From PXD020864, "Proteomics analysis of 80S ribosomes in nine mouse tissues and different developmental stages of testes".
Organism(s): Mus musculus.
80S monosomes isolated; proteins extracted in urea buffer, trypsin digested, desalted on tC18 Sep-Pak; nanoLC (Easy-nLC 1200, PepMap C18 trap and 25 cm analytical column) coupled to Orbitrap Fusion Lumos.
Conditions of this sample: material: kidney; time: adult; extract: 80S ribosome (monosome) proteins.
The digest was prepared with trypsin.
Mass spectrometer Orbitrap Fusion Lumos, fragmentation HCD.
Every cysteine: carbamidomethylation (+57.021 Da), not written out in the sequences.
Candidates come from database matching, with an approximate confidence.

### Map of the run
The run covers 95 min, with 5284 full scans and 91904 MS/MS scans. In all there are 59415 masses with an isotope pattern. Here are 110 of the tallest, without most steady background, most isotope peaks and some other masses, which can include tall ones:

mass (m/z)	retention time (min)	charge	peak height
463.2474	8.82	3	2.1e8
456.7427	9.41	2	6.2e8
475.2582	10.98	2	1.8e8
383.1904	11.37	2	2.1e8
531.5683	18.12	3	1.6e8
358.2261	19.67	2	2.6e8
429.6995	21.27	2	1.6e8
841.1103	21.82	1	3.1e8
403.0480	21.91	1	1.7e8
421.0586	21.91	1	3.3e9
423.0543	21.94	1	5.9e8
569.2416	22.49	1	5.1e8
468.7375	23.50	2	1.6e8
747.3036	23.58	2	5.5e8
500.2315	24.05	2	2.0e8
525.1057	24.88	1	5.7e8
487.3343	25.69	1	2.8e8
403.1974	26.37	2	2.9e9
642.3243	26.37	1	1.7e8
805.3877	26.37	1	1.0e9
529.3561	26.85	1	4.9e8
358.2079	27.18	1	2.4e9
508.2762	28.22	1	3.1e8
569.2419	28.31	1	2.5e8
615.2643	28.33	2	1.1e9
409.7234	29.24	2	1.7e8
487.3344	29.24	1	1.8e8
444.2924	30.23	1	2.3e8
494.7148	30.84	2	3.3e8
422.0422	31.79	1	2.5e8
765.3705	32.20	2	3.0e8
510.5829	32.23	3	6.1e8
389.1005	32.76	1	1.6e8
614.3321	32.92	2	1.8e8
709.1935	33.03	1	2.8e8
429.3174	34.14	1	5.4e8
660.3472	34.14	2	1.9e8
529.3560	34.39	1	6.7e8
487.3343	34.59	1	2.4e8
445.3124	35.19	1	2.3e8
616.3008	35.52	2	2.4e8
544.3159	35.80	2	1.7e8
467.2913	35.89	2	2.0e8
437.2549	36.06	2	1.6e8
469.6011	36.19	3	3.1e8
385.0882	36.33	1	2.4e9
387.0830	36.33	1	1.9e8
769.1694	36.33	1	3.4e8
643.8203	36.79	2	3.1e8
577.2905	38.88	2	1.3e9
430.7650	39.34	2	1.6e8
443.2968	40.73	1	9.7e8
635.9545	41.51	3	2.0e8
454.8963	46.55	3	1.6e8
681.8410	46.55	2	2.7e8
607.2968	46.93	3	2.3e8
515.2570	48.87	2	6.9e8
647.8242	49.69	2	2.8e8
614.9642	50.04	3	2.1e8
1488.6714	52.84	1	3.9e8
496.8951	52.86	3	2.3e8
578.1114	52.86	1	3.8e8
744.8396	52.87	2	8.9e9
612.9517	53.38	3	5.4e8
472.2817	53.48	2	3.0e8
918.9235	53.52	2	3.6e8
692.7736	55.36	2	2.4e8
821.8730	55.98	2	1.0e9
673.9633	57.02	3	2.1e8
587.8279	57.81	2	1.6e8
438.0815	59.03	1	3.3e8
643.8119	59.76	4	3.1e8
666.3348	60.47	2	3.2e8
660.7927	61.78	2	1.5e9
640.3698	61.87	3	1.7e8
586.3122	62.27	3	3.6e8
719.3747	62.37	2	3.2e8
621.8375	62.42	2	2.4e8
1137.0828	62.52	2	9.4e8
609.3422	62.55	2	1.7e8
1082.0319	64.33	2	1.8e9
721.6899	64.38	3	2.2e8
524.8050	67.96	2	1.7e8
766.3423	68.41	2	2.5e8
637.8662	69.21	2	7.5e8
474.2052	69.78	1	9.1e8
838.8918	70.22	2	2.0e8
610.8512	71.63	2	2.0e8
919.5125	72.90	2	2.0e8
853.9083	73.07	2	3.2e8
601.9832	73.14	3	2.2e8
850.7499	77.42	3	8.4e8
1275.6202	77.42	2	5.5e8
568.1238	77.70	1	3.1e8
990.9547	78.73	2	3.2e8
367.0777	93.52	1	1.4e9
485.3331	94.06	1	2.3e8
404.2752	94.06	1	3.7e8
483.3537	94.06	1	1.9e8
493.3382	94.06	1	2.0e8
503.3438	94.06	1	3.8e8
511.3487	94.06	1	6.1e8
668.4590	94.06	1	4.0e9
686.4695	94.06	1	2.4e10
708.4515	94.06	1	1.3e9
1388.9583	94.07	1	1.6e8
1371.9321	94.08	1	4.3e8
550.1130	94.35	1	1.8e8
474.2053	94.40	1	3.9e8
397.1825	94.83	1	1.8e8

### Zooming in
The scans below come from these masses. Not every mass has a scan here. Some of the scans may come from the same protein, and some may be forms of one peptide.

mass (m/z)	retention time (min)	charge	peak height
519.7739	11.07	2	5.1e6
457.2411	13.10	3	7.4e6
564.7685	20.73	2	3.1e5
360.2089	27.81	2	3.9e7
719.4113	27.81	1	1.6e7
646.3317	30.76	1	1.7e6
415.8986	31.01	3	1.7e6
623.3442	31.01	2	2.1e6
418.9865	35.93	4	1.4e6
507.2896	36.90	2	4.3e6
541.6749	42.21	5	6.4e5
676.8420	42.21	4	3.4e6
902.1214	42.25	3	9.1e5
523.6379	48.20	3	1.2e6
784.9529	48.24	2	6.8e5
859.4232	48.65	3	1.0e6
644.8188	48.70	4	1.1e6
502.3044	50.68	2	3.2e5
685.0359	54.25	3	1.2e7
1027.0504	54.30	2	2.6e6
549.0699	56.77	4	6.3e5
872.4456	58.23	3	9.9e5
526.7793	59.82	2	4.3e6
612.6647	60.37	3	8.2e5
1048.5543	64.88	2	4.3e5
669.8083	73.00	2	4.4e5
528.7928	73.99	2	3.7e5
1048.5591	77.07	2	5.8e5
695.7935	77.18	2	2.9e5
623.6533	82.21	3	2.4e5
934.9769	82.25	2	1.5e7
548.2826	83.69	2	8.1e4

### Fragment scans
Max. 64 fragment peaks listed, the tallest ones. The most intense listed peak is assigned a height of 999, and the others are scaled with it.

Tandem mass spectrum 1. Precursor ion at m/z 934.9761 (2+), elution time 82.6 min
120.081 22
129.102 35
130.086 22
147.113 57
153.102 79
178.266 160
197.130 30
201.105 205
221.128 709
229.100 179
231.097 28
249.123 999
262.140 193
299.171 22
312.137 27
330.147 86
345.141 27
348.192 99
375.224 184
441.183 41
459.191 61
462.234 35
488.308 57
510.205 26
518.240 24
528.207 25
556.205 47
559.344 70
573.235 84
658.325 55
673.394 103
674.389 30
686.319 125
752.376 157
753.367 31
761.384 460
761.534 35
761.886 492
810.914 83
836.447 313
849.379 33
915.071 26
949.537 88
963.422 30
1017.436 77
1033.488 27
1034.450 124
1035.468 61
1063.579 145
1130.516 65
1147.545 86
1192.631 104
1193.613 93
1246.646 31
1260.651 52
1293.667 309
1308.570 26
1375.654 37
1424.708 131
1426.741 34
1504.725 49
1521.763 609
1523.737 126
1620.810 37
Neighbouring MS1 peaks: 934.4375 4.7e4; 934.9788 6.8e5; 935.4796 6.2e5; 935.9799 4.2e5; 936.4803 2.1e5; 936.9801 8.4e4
ID: TFVPMTENIYNAIIDK (confident)
Peak annotations:
imm. F: 120.081
y1-H2O: 129.102
y1-NH3: 130.086
y1: 147.113
internal VP: 197.130
internal PM-CO: 201.105
a2: 221.128
internal PM: 229.100
internal TE: 231.097
b2: 249.123
y2: 262.140
internal NAI: 299.171
internal PMT-H2O: 312.137
internal PMT: 330.147
internal TEN: 345.141
b3: 348.192
y3: 375.224
internal PMTE: 459.191
internal IYNA: 462.234
y4: 488.308
y5: 559.344
internal PMTEN: 573.235
internal PMTENI: 686.319
y13-H2O++: 752.376
y13++: 761.384
y13++ 13C: 761.886
y14++: 810.914
y7: 836.447
y8: 949.537
y9: 1063.579
y10: 1192.631
y11: 1293.667
y12: 1424.708
y13-NH3: 1504.725
y13: 1521.763

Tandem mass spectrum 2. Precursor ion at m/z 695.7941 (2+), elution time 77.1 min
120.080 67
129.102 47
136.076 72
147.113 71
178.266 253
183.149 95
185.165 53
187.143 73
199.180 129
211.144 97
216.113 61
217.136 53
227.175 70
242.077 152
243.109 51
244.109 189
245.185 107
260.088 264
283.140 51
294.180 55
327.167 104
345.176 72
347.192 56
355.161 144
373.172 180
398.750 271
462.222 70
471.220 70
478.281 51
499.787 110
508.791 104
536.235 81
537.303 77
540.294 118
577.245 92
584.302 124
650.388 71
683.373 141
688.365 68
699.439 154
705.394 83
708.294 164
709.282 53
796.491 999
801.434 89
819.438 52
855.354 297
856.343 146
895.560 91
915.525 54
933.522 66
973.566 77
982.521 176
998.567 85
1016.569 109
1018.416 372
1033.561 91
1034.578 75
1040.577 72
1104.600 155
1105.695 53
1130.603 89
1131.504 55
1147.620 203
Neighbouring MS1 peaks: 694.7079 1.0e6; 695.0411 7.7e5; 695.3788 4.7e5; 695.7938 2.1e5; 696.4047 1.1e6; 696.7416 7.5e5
ID: [+43.0058]-DTLYFMDDAEK (fairly confident)
Peak annotations:
imm. F: 120.080
y1-H2O: 129.102
imm. Y: 136.076
y1: 147.113
b2-H2O: 242.077
b2: 260.088
a3: 345.176
y3: 347.192
b3-H2O: 355.161
b3: 373.172
y4: 462.222
b4: 536.235
y5: 577.245
y6: 708.294
y7: 855.354
y8: 1018.416
y9: 1131.504

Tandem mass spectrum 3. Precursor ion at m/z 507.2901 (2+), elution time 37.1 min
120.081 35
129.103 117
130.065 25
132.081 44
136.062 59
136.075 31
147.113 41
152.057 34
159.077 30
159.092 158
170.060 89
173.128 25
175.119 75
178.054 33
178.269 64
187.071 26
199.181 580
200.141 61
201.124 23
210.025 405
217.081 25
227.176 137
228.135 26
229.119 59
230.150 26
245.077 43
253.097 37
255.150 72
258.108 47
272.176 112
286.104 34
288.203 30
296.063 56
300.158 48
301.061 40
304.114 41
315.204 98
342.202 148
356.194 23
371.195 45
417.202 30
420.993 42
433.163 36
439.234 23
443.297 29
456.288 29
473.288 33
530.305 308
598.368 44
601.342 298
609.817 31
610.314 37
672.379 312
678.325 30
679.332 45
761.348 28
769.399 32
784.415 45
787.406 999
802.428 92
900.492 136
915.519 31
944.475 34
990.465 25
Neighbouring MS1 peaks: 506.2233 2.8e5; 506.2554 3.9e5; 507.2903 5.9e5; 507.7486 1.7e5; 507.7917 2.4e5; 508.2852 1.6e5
ID: LLDAAGANLR (confident)
Peak annotations:
internal DA-CO: 159.077
y1: 175.119
internal DA: 187.071
a2: 199.181
internal NL-CO: 200.141
internal LD-CO: 201.124
b2: 227.176
internal NL: 228.135
internal LD: 229.119
internal DAA: 258.108
y2: 288.203
internal LDA: 300.158
b3: 342.202
internal GANL: 356.194
internal LDAA: 371.195
y4: 473.288
y5: 530.305
y6: 601.342
y7: 672.379
y8-H2O: 769.399
y8: 787.406
y9: 900.492

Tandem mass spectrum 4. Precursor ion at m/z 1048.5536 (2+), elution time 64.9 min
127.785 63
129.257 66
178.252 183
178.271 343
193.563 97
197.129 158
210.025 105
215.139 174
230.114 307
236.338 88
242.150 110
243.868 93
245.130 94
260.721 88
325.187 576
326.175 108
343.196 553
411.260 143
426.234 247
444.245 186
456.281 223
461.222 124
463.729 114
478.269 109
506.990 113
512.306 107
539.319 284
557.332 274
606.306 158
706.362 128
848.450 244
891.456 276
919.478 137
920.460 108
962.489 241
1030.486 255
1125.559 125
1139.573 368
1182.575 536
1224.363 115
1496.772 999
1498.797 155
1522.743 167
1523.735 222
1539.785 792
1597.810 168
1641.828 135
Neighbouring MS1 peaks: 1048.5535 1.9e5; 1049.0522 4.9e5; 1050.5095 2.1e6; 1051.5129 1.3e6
ID: ITQLTPFIGYAGGK[+43.0058]TQTEK (fairly confident)
Peak annotations:
b2-H2O: 197.129
b2: 215.139
internal TQ: 230.114
internal QL: 242.150
internal PF: 245.130
b3-H2O: 325.187
b3-NH3: 326.175
b3: 343.196
internal TQLT: 444.245
b4: 456.281
b5-H2O: 539.319
b5: 557.332
y5: 606.306
y8: 891.456
y9: 962.489
y10: 1125.559
y11: 1182.575
y14-NH3: 1522.743
y14-NH3 13C: 1523.735
y14: 1539.785

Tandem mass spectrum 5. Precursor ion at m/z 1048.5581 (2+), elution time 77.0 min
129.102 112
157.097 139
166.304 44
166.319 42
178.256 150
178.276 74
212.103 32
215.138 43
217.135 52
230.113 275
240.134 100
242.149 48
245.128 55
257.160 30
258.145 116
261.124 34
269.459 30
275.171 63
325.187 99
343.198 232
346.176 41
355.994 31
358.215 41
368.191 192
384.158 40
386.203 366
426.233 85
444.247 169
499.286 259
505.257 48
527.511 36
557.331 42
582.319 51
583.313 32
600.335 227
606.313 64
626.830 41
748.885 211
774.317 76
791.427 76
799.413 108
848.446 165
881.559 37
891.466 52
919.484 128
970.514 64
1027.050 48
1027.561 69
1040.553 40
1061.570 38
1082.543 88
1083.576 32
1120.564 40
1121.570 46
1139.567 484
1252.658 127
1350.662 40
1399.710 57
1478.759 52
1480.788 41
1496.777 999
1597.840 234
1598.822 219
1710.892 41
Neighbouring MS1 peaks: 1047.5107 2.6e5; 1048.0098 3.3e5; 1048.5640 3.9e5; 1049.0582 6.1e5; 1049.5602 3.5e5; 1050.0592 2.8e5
ID: [+43.0058]-ITQLTPFIGYAGGKTQTEK (fairly confident)
Peak annotations:
a1: 129.102
b1: 157.097
internal TQ-H2O: 212.103
internal LT: 215.138
internal PF-CO: 217.135
internal TQ: 230.113
b2-H2O: 240.134
internal QL: 242.149
internal PF: 245.128
b2: 258.145
internal TQL-H2O: 325.187
internal TQL: 343.198
internal TPF: 346.176
internal PFI: 358.215
b3-H2O: 368.191
b3: 386.203
internal TQLT: 444.247
b4: 499.286
y4: 505.257
b5-H2O: 582.319
b5-NH3: 583.313
b5: 600.335
y5: 606.313
y12++: 626.830
y14++: 748.885
y7: 791.427
y15++: 799.413
y8: 848.446
y9: 919.484
y18++: 970.514
y10: 1082.543
y11-H2O: 1121.570
y11: 1139.567
y12: 1252.658
y13: 1399.710
y14-H2O: 1478.759
y14: 1496.777
y15: 1597.840
y16: 1710.892

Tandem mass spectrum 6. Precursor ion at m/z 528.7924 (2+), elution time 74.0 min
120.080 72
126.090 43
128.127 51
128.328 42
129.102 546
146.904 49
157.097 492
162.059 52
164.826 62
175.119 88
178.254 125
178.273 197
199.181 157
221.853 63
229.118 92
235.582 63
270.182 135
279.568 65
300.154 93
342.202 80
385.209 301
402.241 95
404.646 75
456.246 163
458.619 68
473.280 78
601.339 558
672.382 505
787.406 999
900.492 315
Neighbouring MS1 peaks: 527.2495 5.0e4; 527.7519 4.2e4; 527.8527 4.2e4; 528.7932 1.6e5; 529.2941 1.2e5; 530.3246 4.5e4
Against scan 3, this peptide measures about 43.00 Da heavier. Recurring here: scan 3's y1, y4, y6, y7, y8 and y9. Moved by the same mass: scan 3's b2 to 270.182, b3 to 385.209.
ID: [+43.0058]-LLDAAGANLR (fairly confident)
Peak annotations:
a1: 129.102
b1: 157.097
y1: 175.119
internal LD: 229.118
b2: 270.182
internal LDA: 300.154
b3: 385.209
y3: 402.241
b4: 456.246
y4: 473.280
y6: 601.339
y7: 672.382
y8: 787.406
y9: 900.492

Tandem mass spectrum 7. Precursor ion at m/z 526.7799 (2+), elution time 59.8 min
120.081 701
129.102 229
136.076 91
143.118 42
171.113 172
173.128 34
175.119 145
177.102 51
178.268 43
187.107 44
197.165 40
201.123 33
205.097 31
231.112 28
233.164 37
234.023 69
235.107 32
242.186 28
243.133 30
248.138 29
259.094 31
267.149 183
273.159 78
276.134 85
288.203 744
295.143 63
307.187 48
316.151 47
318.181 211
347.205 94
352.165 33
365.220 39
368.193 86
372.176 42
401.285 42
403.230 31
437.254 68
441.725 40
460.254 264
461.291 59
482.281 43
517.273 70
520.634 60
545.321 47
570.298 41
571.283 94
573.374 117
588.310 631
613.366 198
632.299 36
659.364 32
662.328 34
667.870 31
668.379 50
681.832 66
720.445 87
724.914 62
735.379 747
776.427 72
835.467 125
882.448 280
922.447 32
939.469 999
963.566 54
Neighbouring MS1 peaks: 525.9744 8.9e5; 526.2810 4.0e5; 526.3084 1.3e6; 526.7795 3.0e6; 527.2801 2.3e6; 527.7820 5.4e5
ID: IGFFQGDIR (confident)
Peak annotations:
imm. F: 120.081
a2: 143.118
b2: 171.113
y1: 175.119
internal GF-CO: 177.102
internal GF: 205.097
internal FQ-CO: 248.138
internal FF-CO: 267.149
internal FQ: 276.134
y2: 288.203
internal FF: 295.143
b3: 318.181
internal GFF: 352.165
y6++: 368.193
y3: 403.230
y7++: 441.725
y4: 460.254
y5-H2O: 570.298
y5-NH3: 571.283
y5: 588.310
y6: 735.379
y7: 882.448
y8-NH3: 922.447
y8: 939.469
Further peaks fit a co-eluting peptide: KIEEIKDFLLTAR [z=3] - b2 242.186, y3 347.205, y5 573.374, y6 720.445, y7 835.467, y8 963.566

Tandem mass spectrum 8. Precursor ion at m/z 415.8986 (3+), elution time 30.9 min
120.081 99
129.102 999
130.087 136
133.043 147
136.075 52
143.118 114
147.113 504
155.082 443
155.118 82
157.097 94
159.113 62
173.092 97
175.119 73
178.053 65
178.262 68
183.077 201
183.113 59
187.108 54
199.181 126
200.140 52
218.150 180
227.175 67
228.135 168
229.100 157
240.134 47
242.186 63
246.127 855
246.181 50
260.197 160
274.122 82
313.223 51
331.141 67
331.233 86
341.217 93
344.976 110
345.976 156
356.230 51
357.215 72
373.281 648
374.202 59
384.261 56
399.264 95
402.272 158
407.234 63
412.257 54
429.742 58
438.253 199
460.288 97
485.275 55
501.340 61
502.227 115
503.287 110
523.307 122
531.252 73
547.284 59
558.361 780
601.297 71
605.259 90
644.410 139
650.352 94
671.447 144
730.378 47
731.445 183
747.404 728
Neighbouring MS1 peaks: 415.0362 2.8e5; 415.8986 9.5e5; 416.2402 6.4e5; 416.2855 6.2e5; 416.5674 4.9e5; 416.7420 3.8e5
ID: EAGLKPFEQVK (confident)
Peak annotations:
imm. F: 120.081
y1-H2O: 129.102
y1-NH3: 130.087
y1: 147.113
a2: 173.092
b2-H2O: 183.077
y2: 246.181
y3-H2O: 356.230
y3-NH3: 357.215
y6++: 374.202
y7-NH3++: 429.742
y7++: 438.253
y4-H2O: 485.275
internal PFEQ: 502.227
y4: 503.287
y9++: 523.307
internal PFEQV: 601.297
y5: 650.352
y6-NH3: 730.378
y6: 747.404
Further peaks fit a co-eluting peptide: CLGVALAK [z=2] - y2 218.150, b2 274.122, b3 331.141, y3 331.233, y4 402.272, y5 501.340, y6 558.361, y7 671.447

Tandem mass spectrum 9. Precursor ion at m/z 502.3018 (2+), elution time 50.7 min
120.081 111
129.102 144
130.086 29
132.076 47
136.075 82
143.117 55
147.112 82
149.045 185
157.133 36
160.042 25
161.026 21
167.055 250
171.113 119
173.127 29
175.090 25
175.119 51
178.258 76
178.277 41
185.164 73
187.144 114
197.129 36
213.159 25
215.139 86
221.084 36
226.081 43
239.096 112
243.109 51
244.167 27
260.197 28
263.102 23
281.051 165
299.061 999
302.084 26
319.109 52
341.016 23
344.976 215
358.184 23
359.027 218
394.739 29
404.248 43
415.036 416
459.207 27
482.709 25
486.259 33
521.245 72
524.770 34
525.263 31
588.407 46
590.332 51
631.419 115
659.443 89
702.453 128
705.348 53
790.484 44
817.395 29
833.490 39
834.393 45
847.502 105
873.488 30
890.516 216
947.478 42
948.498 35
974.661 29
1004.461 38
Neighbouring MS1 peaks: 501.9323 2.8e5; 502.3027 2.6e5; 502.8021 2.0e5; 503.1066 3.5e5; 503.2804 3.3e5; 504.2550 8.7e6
ID: IGMASLK[+43.0058]IK (doubtful)
Peak annotations:
y1-H2O: 129.102
y1-NH3: 130.086
a2: 143.117
y1: 147.112
b2: 171.113
y2: 260.197
y5: 631.419
y6: 702.453
y7: 833.490
y8-NH3: 873.488
y8: 890.516

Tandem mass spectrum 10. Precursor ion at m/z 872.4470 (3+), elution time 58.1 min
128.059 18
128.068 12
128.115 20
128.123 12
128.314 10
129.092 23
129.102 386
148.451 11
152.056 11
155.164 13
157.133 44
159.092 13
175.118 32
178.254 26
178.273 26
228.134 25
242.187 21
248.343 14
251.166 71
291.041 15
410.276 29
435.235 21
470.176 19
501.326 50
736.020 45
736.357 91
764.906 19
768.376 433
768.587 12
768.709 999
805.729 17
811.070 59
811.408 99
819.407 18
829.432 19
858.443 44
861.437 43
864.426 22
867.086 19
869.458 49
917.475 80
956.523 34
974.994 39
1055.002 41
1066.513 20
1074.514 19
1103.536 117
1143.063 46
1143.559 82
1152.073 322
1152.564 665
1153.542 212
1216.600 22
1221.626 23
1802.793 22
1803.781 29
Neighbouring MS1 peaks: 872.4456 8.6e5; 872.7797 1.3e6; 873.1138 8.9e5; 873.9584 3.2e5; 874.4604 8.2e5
ID: ALKPPCDLSMQSVEIAGTTDGIRR (fairly confident)
Peak annotations:
a2: 157.133
y1: 175.118
y4++: 251.166
b4: 410.276
y4: 501.326
y21+++: 768.376
y21+++ 13C: 768.709
y22+++: 811.070
y22+++ 13C: 811.408
y8-NH3: 858.443
y17++: 917.475
y18++: 974.994
y19++: 1055.002
y20++: 1103.536
b22++: 1143.063
y21-NH3++: 1143.559
y21++: 1152.073

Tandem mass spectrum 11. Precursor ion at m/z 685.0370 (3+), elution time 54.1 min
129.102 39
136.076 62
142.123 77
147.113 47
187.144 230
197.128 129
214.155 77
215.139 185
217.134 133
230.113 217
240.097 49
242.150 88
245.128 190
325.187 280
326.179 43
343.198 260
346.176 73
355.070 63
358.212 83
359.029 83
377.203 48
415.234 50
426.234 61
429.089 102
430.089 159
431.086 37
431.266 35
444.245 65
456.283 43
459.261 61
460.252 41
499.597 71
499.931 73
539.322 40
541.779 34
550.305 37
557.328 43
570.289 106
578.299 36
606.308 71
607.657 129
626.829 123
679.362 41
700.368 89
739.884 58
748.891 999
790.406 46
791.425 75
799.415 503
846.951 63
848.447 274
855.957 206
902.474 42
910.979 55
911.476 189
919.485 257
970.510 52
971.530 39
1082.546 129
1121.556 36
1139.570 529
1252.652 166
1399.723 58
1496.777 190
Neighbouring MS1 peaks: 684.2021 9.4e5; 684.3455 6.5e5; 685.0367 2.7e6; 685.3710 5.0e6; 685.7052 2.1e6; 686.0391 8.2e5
Relative to scan 4, this peptide measures about 43.00 Da lighter. Shared peaks include scan 4's b2, b3, b4, b5 and y5. Moved by the same mass: scan 4's y8 to 848.447, y9 to 919.485, y10 to 1082.546, y11 to 1139.570, y14 to 1496.777.
ID: ITQLTPFIGYAGGKTQTEK (confident)
Peak annotations:
y1-H2O: 129.102
imm. Y: 136.076
y1: 147.113
a2: 187.144
b2-H2O: 197.128
internal QL-CO: 214.155
b2: 215.139
internal PF-CO: 217.134
internal TQ: 230.113
internal QL: 242.150
internal PF: 245.128
b3-H2O: 325.187
b3: 343.198
internal TPF: 346.176
internal PFI: 358.212
y3: 377.203
internal PFIG: 415.234
internal TQLT: 444.245
b4: 456.283
internal LTPF: 459.261
b5-H2O: 539.322
y10++: 541.779
b5: 557.328
y11++: 570.289
internal PFIGY: 578.299
y5: 606.308
y12++: 626.829
precursor-NH3+++: 679.362
y13++: 700.368
y14-H2O++: 739.884
y14++: 748.891
y15-H2O++: 790.406
y7: 791.425
y15++: 799.415
y16-H2O++: 846.951
y8: 848.447
y16++: 855.957
y17-H2O++: 910.979
y17-NH3++: 911.476
y9: 919.485
y18++: 970.510
y10: 1082.546
y11-H2O: 1121.556
y11: 1139.570
y12: 1252.652
y13: 1399.723
y14: 1496.777

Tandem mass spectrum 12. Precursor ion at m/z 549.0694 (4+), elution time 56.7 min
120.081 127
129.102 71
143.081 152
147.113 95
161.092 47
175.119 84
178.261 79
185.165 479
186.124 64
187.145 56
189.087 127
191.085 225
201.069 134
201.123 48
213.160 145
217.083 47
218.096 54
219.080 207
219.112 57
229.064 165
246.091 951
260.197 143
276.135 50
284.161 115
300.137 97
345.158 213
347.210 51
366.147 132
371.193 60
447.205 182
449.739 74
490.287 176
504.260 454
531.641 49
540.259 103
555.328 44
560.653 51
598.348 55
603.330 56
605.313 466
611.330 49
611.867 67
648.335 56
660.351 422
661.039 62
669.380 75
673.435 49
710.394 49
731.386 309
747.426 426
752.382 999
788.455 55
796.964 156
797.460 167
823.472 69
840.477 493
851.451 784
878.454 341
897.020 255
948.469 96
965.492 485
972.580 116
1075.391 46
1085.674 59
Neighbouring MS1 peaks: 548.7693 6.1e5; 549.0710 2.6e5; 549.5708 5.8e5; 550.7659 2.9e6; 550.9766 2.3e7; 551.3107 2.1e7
ID: VISTLSVGVDHLALDEIKKR (confident)
Peak annotations:
y1: 175.119
a2: 185.165
b2: 213.160
internal VGVD: 371.193
y14+++: 531.641
y15+++: 560.653
y16+++: 598.348
y10++: 611.867
y18+++: 661.039
y11++: 669.380
y5: 673.435
y12-NH3++: 710.394
y13++: 747.426
y6: 788.455
y14++: 796.964
y14++ 13C: 797.460
y15++: 840.477
y16++: 897.020
y8: 972.580
y9: 1085.674

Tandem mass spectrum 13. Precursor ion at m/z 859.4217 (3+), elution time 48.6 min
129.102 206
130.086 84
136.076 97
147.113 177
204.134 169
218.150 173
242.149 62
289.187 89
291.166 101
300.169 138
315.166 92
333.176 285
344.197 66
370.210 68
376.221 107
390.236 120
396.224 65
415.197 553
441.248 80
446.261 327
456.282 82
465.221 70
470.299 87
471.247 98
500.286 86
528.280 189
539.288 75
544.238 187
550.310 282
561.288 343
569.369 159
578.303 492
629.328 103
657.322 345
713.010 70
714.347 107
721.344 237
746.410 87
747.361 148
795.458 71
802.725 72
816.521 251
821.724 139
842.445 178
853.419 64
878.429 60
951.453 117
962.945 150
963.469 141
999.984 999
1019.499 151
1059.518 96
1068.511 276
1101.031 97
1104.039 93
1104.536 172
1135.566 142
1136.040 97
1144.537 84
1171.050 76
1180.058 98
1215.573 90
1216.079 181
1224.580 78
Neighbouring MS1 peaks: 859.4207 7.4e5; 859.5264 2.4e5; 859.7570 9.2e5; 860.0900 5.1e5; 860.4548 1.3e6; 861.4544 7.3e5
ID: LGAQAHPFVVDCSQREEIYSAAK (confident)
Peak annotations:
y1-H2O: 129.102
y1-NH3: 130.086
imm. Y: 136.076
y1: 147.113
y2: 218.150
b3: 242.149
y3: 289.187
internal PFV: 344.197
b4: 370.210
y4: 376.221
internal REE: 415.197
b5: 441.248
internal REEI: 528.280
y5: 539.288
a6: 550.310
b6-NH3: 561.288
b6: 578.303
y12++: 721.344
y21+++: 802.725
y22+++: 821.724
precursor-H2O+++: 853.419
y16++: 951.453
b17++: 962.945
y17++: 999.984
b18++: 1019.499
y18-H2O++: 1059.518
y18++: 1068.511
b19++: 1101.031
y19++: 1104.039
y19++ 13C: 1104.536
b20-NH3++: 1136.040
b20++: 1144.537
b21-H2O++: 1171.050
b21++: 1180.058
b22++: 1215.573
b22++ 13C: 1216.079

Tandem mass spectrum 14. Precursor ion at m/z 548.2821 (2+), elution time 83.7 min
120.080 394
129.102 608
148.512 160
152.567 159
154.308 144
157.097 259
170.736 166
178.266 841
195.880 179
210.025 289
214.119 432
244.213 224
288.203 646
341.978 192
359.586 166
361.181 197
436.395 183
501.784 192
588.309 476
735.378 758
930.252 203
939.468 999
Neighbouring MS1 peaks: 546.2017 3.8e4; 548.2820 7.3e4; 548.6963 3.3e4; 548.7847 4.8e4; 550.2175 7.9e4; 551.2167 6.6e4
Relative to scan 7, the neutral mass is about 43.00 Da heavier. Recurring here: that scan's y2, y5, y6 and y8. Moved by the same mass: that scan's b2 to 214.119.
ID: [+43.0058]-IGFFQGDIR (fairly confident)
Peak annotations:
imm. F: 120.080
a1: 129.102
b1: 157.097
b2: 214.119
y2: 288.203
y5: 588.309
y6: 735.378
y8: 939.468

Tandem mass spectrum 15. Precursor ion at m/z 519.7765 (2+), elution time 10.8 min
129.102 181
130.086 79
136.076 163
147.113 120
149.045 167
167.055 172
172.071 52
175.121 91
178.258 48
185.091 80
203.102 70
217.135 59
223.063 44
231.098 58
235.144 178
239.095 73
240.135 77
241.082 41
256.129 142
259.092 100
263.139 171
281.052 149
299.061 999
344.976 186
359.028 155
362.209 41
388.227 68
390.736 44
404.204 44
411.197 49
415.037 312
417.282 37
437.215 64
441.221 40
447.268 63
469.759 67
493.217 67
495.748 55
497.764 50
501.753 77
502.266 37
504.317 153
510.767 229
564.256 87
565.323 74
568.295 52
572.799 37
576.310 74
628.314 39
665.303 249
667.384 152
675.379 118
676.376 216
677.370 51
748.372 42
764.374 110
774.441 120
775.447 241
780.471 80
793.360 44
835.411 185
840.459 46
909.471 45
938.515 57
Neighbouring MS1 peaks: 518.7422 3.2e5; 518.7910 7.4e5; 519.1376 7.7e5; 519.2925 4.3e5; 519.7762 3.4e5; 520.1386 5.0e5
ID: EEIYSAAKK (confident)
Peak annotations:
y1-H2O: 129.102
y1-NH3: 130.086
imm. Y: 136.076
y1: 147.113
a2: 231.098
b2-H2O: 241.082
b2: 259.092
y7++: 390.736
y4: 417.282
y5: 504.317
precursor-H2O++: 510.767
y6: 667.384
y7: 780.471

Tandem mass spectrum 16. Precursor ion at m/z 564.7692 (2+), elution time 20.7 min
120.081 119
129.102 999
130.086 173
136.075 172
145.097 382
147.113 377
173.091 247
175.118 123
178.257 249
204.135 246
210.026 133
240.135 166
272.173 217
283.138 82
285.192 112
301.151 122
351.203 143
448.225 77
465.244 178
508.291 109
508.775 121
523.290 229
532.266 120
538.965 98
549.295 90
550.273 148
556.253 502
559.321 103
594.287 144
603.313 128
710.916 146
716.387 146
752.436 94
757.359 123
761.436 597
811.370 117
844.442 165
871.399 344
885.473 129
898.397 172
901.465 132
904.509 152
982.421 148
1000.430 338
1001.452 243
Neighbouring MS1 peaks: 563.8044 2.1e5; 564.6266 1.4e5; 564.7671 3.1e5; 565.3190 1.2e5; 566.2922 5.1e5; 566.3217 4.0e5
ID: KENYEFNGK (confident)
Peak annotations:
imm. F: 120.081
y1-H2O: 129.102
y1-NH3: 130.086
imm. Y: 136.075
y1: 147.113
y2: 204.135
b2-H2O: 240.135
y3-NH3: 301.151
y4-NH3: 448.225
y4: 465.244
precursor-NH3++: 556.253
y5: 594.287
y6: 757.359
b6: 811.370
y7: 871.399
b8: 982.421
y8: 1000.430

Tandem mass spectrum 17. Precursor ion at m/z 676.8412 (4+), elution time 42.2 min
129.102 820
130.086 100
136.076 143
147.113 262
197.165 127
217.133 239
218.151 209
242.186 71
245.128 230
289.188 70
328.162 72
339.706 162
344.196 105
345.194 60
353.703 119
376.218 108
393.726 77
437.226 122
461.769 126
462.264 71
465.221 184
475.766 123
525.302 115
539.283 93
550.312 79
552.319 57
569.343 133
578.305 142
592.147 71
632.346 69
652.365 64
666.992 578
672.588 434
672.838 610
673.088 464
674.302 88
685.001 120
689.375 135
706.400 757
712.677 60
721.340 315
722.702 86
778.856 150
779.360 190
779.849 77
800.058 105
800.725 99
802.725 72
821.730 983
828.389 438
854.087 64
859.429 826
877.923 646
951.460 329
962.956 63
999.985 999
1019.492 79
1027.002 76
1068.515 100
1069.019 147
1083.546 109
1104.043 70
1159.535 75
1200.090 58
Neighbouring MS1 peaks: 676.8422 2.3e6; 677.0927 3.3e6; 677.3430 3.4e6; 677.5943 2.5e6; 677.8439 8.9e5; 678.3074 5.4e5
Relative to scan 13, the neutral mass is about 128.09 Da heavier. Recurring here: scan 13's y5, y12++, y16++, y17++, y18++, y19++, y21+++ and y22+++. Shifted by that mass, divided by the ion's charge: that scan's b5 to 569.343 (b6 here), b6 to 706.400 (b7 here), b17++ to 1027.002 (b18++ here), b18++ to 1083.546 (b19++ here).
ID: KLGAQAHPFVVDCSQREEIYSAAK (confident)
Peak annotations:
y1-H2O: 129.102
y1-NH3: 130.086
imm. Y: 136.076
y1: 147.113
internal PF-CO: 217.133
y2: 218.151
b2: 242.186
internal PF: 245.128
y3: 289.188
internal GAQA: 328.162
internal PFV: 344.196
b7-NH3++: 345.194
b7++: 353.703
y4: 376.218
b9++: 475.766
b10++: 525.302
y5: 539.283
b6-NH3: 552.319
b6: 569.343
b12++: 632.346
y6: 652.365
y17+++: 666.992
precursor-NH3++++: 672.588
precursor-NH3++++ 13C: 672.838
precursor-NH3++++ 13C2: 673.088
b18+++: 685.001
b7-NH3: 689.375
b7: 706.400
y18+++: 712.677
y12++: 721.340
b19+++: 722.702
y13++: 778.856
y13++ 13C: 779.360
y21+++: 802.725
y22+++: 821.730
y14++: 828.389
y23+++: 859.429
y15++: 877.923
y16++: 951.460
y17++: 999.985
b18++: 1027.002
y18++: 1068.515
y18++ 13C: 1069.019
b19++: 1083.546
y19++: 1104.043
y20-NH3++: 1159.535
b21-NH3++: 1200.090

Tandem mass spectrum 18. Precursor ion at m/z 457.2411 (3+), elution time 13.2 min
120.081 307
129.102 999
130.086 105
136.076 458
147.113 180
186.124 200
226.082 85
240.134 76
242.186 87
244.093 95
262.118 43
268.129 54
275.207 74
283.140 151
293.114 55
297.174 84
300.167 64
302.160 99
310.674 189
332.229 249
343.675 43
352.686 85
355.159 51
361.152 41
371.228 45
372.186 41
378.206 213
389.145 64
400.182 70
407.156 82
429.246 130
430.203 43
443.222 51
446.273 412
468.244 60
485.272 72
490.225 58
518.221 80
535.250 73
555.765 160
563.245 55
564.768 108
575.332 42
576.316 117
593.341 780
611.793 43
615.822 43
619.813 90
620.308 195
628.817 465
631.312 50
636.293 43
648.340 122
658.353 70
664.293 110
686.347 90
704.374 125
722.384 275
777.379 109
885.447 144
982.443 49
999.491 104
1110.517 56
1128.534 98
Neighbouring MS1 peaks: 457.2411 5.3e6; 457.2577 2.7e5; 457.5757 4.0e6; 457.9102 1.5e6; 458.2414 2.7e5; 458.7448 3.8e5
ID: IKENYEFNGKK (confident)
Peak annotations:
imm. F: 120.081
y1-H2O: 129.102
y1-NH3: 130.086
imm. Y: 136.076
y1: 147.113
internal GK: 186.124
internal EN-H2O: 226.082
b2: 242.186
internal EN: 244.093
internal FN: 262.118
y2: 275.207
internal YE: 293.114
y5++: 297.174
internal NGK: 300.167
y3: 332.229
y6-H2O++: 352.686
b3: 371.228
internal KEN: 372.186
internal ENY-H2O: 389.145
internal ENY: 407.156
y4-NH3: 429.246
y4: 446.273
b4-NH3: 468.244
b4: 485.272
internal KENY: 535.250
y9-H2O++: 555.765
y9++: 564.768
y5-NH3: 576.316
y5: 593.341
y10-H2O++: 619.813
y10-NH3++: 620.308
y10++: 628.817
b5-NH3: 631.312
b5: 648.340
y6-H2O: 704.374
y6: 722.384
b6: 777.379
y7: 885.447
y8: 999.491
y9-H2O: 1110.517
y9: 1128.534

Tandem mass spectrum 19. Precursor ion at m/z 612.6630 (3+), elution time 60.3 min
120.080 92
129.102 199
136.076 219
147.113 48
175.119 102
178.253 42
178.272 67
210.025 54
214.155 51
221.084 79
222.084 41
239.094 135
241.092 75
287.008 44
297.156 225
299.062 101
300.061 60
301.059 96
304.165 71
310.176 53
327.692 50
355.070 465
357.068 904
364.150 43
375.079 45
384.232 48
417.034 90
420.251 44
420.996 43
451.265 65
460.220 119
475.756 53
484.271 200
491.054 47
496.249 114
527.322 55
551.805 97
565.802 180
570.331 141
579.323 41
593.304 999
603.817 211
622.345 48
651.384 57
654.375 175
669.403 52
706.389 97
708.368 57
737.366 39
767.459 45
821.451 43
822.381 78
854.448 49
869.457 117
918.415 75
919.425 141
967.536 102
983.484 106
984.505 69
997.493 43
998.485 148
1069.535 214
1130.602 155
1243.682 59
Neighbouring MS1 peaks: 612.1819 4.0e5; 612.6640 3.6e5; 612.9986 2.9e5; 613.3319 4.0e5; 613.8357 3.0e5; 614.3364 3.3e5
ID: KLFQHIAEYLPSYAR (confident)
Peak annotations:
imm. F: 120.080
imm. Y: 136.076
y1: 175.119
y5++: 297.156
b5++: 327.692
internal AEY: 364.150
b6++: 384.232
b8-NH3++: 475.756
b8++: 484.271
y4: 496.249
b9++: 565.802
y5: 593.304
b10++: 622.345
b5: 654.375
y6: 706.389
b6: 767.459
y14++: 854.448
y7: 869.457
b8: 967.536
y8: 998.485
y9: 1069.535
b9: 1130.602
b10: 1243.682

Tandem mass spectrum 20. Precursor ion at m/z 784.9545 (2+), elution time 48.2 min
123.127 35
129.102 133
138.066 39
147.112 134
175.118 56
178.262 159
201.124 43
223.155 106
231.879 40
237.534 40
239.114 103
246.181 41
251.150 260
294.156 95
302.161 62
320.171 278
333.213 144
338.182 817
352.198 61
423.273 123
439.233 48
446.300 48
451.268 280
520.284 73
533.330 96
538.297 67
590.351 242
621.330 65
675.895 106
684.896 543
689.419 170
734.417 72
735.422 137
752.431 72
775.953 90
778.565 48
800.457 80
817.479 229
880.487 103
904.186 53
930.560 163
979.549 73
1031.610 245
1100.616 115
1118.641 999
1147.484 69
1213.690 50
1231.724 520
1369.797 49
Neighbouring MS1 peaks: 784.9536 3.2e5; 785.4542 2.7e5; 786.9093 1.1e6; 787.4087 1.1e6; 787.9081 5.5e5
ID: VTHLSTLQVGSLSVK (confident)
Peak annotations:
y1-H2O: 129.102
y1: 147.112
b2: 201.124
internal HL-CO: 223.155
internal TH: 239.114
y2: 246.181
internal HL: 251.150
b3-H2O: 320.171
y3: 333.213
b3: 338.182
internal THL: 352.198
a4: 423.273
internal THLS: 439.233
y4: 446.300
b4: 451.268
b5-H2O: 520.284
y5: 533.330
b5: 538.297
y6: 590.351
b6-H2O: 621.330
y13-H2O++: 675.895
y13++: 684.896
y7: 689.419
b7-H2O: 734.417
y14++: 735.422
b7: 752.431
precursor-H2O++: 775.953
y8-NH3: 800.457
y8: 817.479
b8: 880.487
y9: 930.560
b9: 979.549
y10: 1031.610
y11: 1118.641
y12: 1231.724

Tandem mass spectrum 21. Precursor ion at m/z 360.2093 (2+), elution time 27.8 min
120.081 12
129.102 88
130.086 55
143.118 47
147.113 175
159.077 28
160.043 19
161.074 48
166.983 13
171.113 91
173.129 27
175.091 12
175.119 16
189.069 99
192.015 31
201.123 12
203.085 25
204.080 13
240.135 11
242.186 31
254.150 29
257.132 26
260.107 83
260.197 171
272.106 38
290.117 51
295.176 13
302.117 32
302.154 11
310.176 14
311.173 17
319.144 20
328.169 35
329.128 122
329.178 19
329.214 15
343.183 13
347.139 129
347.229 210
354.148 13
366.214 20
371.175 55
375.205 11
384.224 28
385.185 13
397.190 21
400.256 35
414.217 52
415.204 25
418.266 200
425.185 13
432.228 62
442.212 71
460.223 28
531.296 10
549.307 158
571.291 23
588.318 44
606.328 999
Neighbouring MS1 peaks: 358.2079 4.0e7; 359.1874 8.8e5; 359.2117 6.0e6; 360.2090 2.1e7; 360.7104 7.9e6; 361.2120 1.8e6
ID: IGMASLK (confident)
Peak annotations:
y1-H2O: 129.102
y1-NH3: 130.086
a2: 143.118
y1: 147.113
internal AS: 159.077
internal GM-CO: 161.074
b2: 171.113
internal MA-CO: 175.091
internal GM: 189.069
y4-NH3++: 201.123
internal MA: 203.085
y2-H2O: 242.186
internal GMA: 260.107
y2: 260.197
internal MAS-H2O: 272.106
internal MAS: 290.117
b3: 302.154
internal GMAS: 347.139
y3: 347.229
y4-H2O: 400.256
y4: 418.266
a5: 432.228
b5-H2O: 442.212
b5: 460.223
y5-H2O: 531.296
y5: 549.307
y6-H2O: 588.318
y6: 606.328

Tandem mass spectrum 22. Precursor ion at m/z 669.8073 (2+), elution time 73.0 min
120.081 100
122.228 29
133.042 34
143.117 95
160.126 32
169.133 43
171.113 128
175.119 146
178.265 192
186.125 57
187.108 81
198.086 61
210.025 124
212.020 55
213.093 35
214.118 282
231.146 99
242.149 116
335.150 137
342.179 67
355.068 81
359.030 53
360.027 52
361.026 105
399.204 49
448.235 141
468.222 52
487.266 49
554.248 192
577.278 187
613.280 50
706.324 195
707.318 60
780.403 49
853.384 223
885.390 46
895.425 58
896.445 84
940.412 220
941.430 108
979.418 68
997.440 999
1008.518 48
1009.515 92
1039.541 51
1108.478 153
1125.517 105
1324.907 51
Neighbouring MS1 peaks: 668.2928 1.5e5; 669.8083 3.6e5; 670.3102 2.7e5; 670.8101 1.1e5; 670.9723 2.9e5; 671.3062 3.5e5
ID: [+43.0058]-GLQGSFEELCR (fairly confident)
Peak annotations:
imm. F: 120.081
imm. C(cam): 133.042
y1: 175.119
a2: 186.125
b2: 214.118
internal LQ: 242.149
y2: 335.150
b3: 342.179
b4: 399.204
y3: 448.235
b5-H2O: 468.222
y9-H2O++: 554.248
y4: 577.278
y5: 706.324
y6: 853.384
y7: 940.412
y8-H2O: 979.418
y8: 997.440
y9-NH3: 1108.478
y9: 1125.517

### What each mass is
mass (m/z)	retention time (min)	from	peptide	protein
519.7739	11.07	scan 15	EEIYSAAKK	Hsd17b11
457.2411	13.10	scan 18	IKENYEFNGKK	Slc27a2
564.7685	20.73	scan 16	KENYEFNGK	Slc27a2
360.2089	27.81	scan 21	IGMASLK	Slc27a2
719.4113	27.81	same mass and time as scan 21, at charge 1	IGMASLK	Slc27a2
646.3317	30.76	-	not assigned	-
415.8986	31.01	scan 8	EAGLKPFEQVK	Acsl1
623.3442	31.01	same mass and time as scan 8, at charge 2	EAGLKPFEQVK	Acsl1
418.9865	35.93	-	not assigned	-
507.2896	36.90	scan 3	LLDAAGANLR	Grhpr
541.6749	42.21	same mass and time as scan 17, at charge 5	KLGAQAHPFVVDCSQREEIYSAAK	Hsd17b11
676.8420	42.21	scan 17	KLGAQAHPFVVDCSQREEIYSAAK	Hsd17b11
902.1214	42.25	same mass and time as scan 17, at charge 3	KLGAQAHPFVVDCSQREEIYSAAK	Hsd17b11
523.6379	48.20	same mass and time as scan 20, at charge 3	VTHLSTLQVGSLSVK	Hagh
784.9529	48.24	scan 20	VTHLSTLQVGSLSVK	Hagh
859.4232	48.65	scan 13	LGAQAHPFVVDCSQREEIYSAAK	Hsd17b11
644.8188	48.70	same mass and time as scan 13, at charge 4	LGAQAHPFVVDCSQREEIYSAAK	Hsd17b11
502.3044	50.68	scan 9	IGMASLK[+43.0058]IK (only a guess)	Slc27a2, if the peptide is right
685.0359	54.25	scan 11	ITQLTPFIGYAGGKTQTEK	Slc27a2
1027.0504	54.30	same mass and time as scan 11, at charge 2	ITQLTPFIGYAGGKTQTEK	Slc27a2
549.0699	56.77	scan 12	VISTLSVGVDHLALDEIKKR	Grhpr
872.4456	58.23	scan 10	ALKPPCDLSMQSVEIAGTTDGIRR	Acsl1
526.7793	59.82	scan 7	IGFFQGDIR	Acsl1 (or a close relative)
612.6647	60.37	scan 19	KLFQHIAEYLPSYAR	Slc27a2
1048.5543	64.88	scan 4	ITQLTPFIGYAGGK[+43.0058]TQTEK	Slc27a2
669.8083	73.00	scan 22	[+43.0058]-GLQGSFEELCR	Acsl1
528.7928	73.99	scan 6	[+43.0058]-LLDAAGANLR	Grhpr
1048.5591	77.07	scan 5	[+43.0058]-ITQLTPFIGYAGGKTQTEK	Slc27a2
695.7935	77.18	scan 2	[+43.0058]-DTLYFMDDAEK	Slc27a2
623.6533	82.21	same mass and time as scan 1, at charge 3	TFVPMTENIYNAIIDK	Slc27a2
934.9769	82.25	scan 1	TFVPMTENIYNAIIDK	Slc27a2
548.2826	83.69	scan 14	[+43.0058]-IGFFQGDIR	Acsl1 (or a close relative)

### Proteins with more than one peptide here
- Scans 1, 2, 4, 5, 11, 16, 18, 19 and 21: 7 peptides of Long-chain fatty acid transport protein 2 (Slc27a2, O35488). These scans cover residues 429-447, 524-555 and 590-616 of its 620 residues. Scan 9 may belong here too.
- Scans 3, 6 and 12: 2 peptides of Glyoxylate reductase/hydroxypyruvate reductase (Grhpr, Q91Z53). These scans cover residues 67-96 of its 328 residues.
- Scans 7, 8, 10, 14 and 22: 4 peptides of Long-chain-fatty-acid--CoA ligase 1 (Acsl1, P41216). These scans cover residues 50-73, 342-350, 617-627 and 645-655 of its 699 residues. 1 of the peptides could also come from a close relative.
- Scans 13, 15 and 17: 3 peptides of Estradiol 17-beta-dehydrogenase 11 (Hsd17b11, Q9EQ06). These scans cover residues 82-106 of its 298 residues.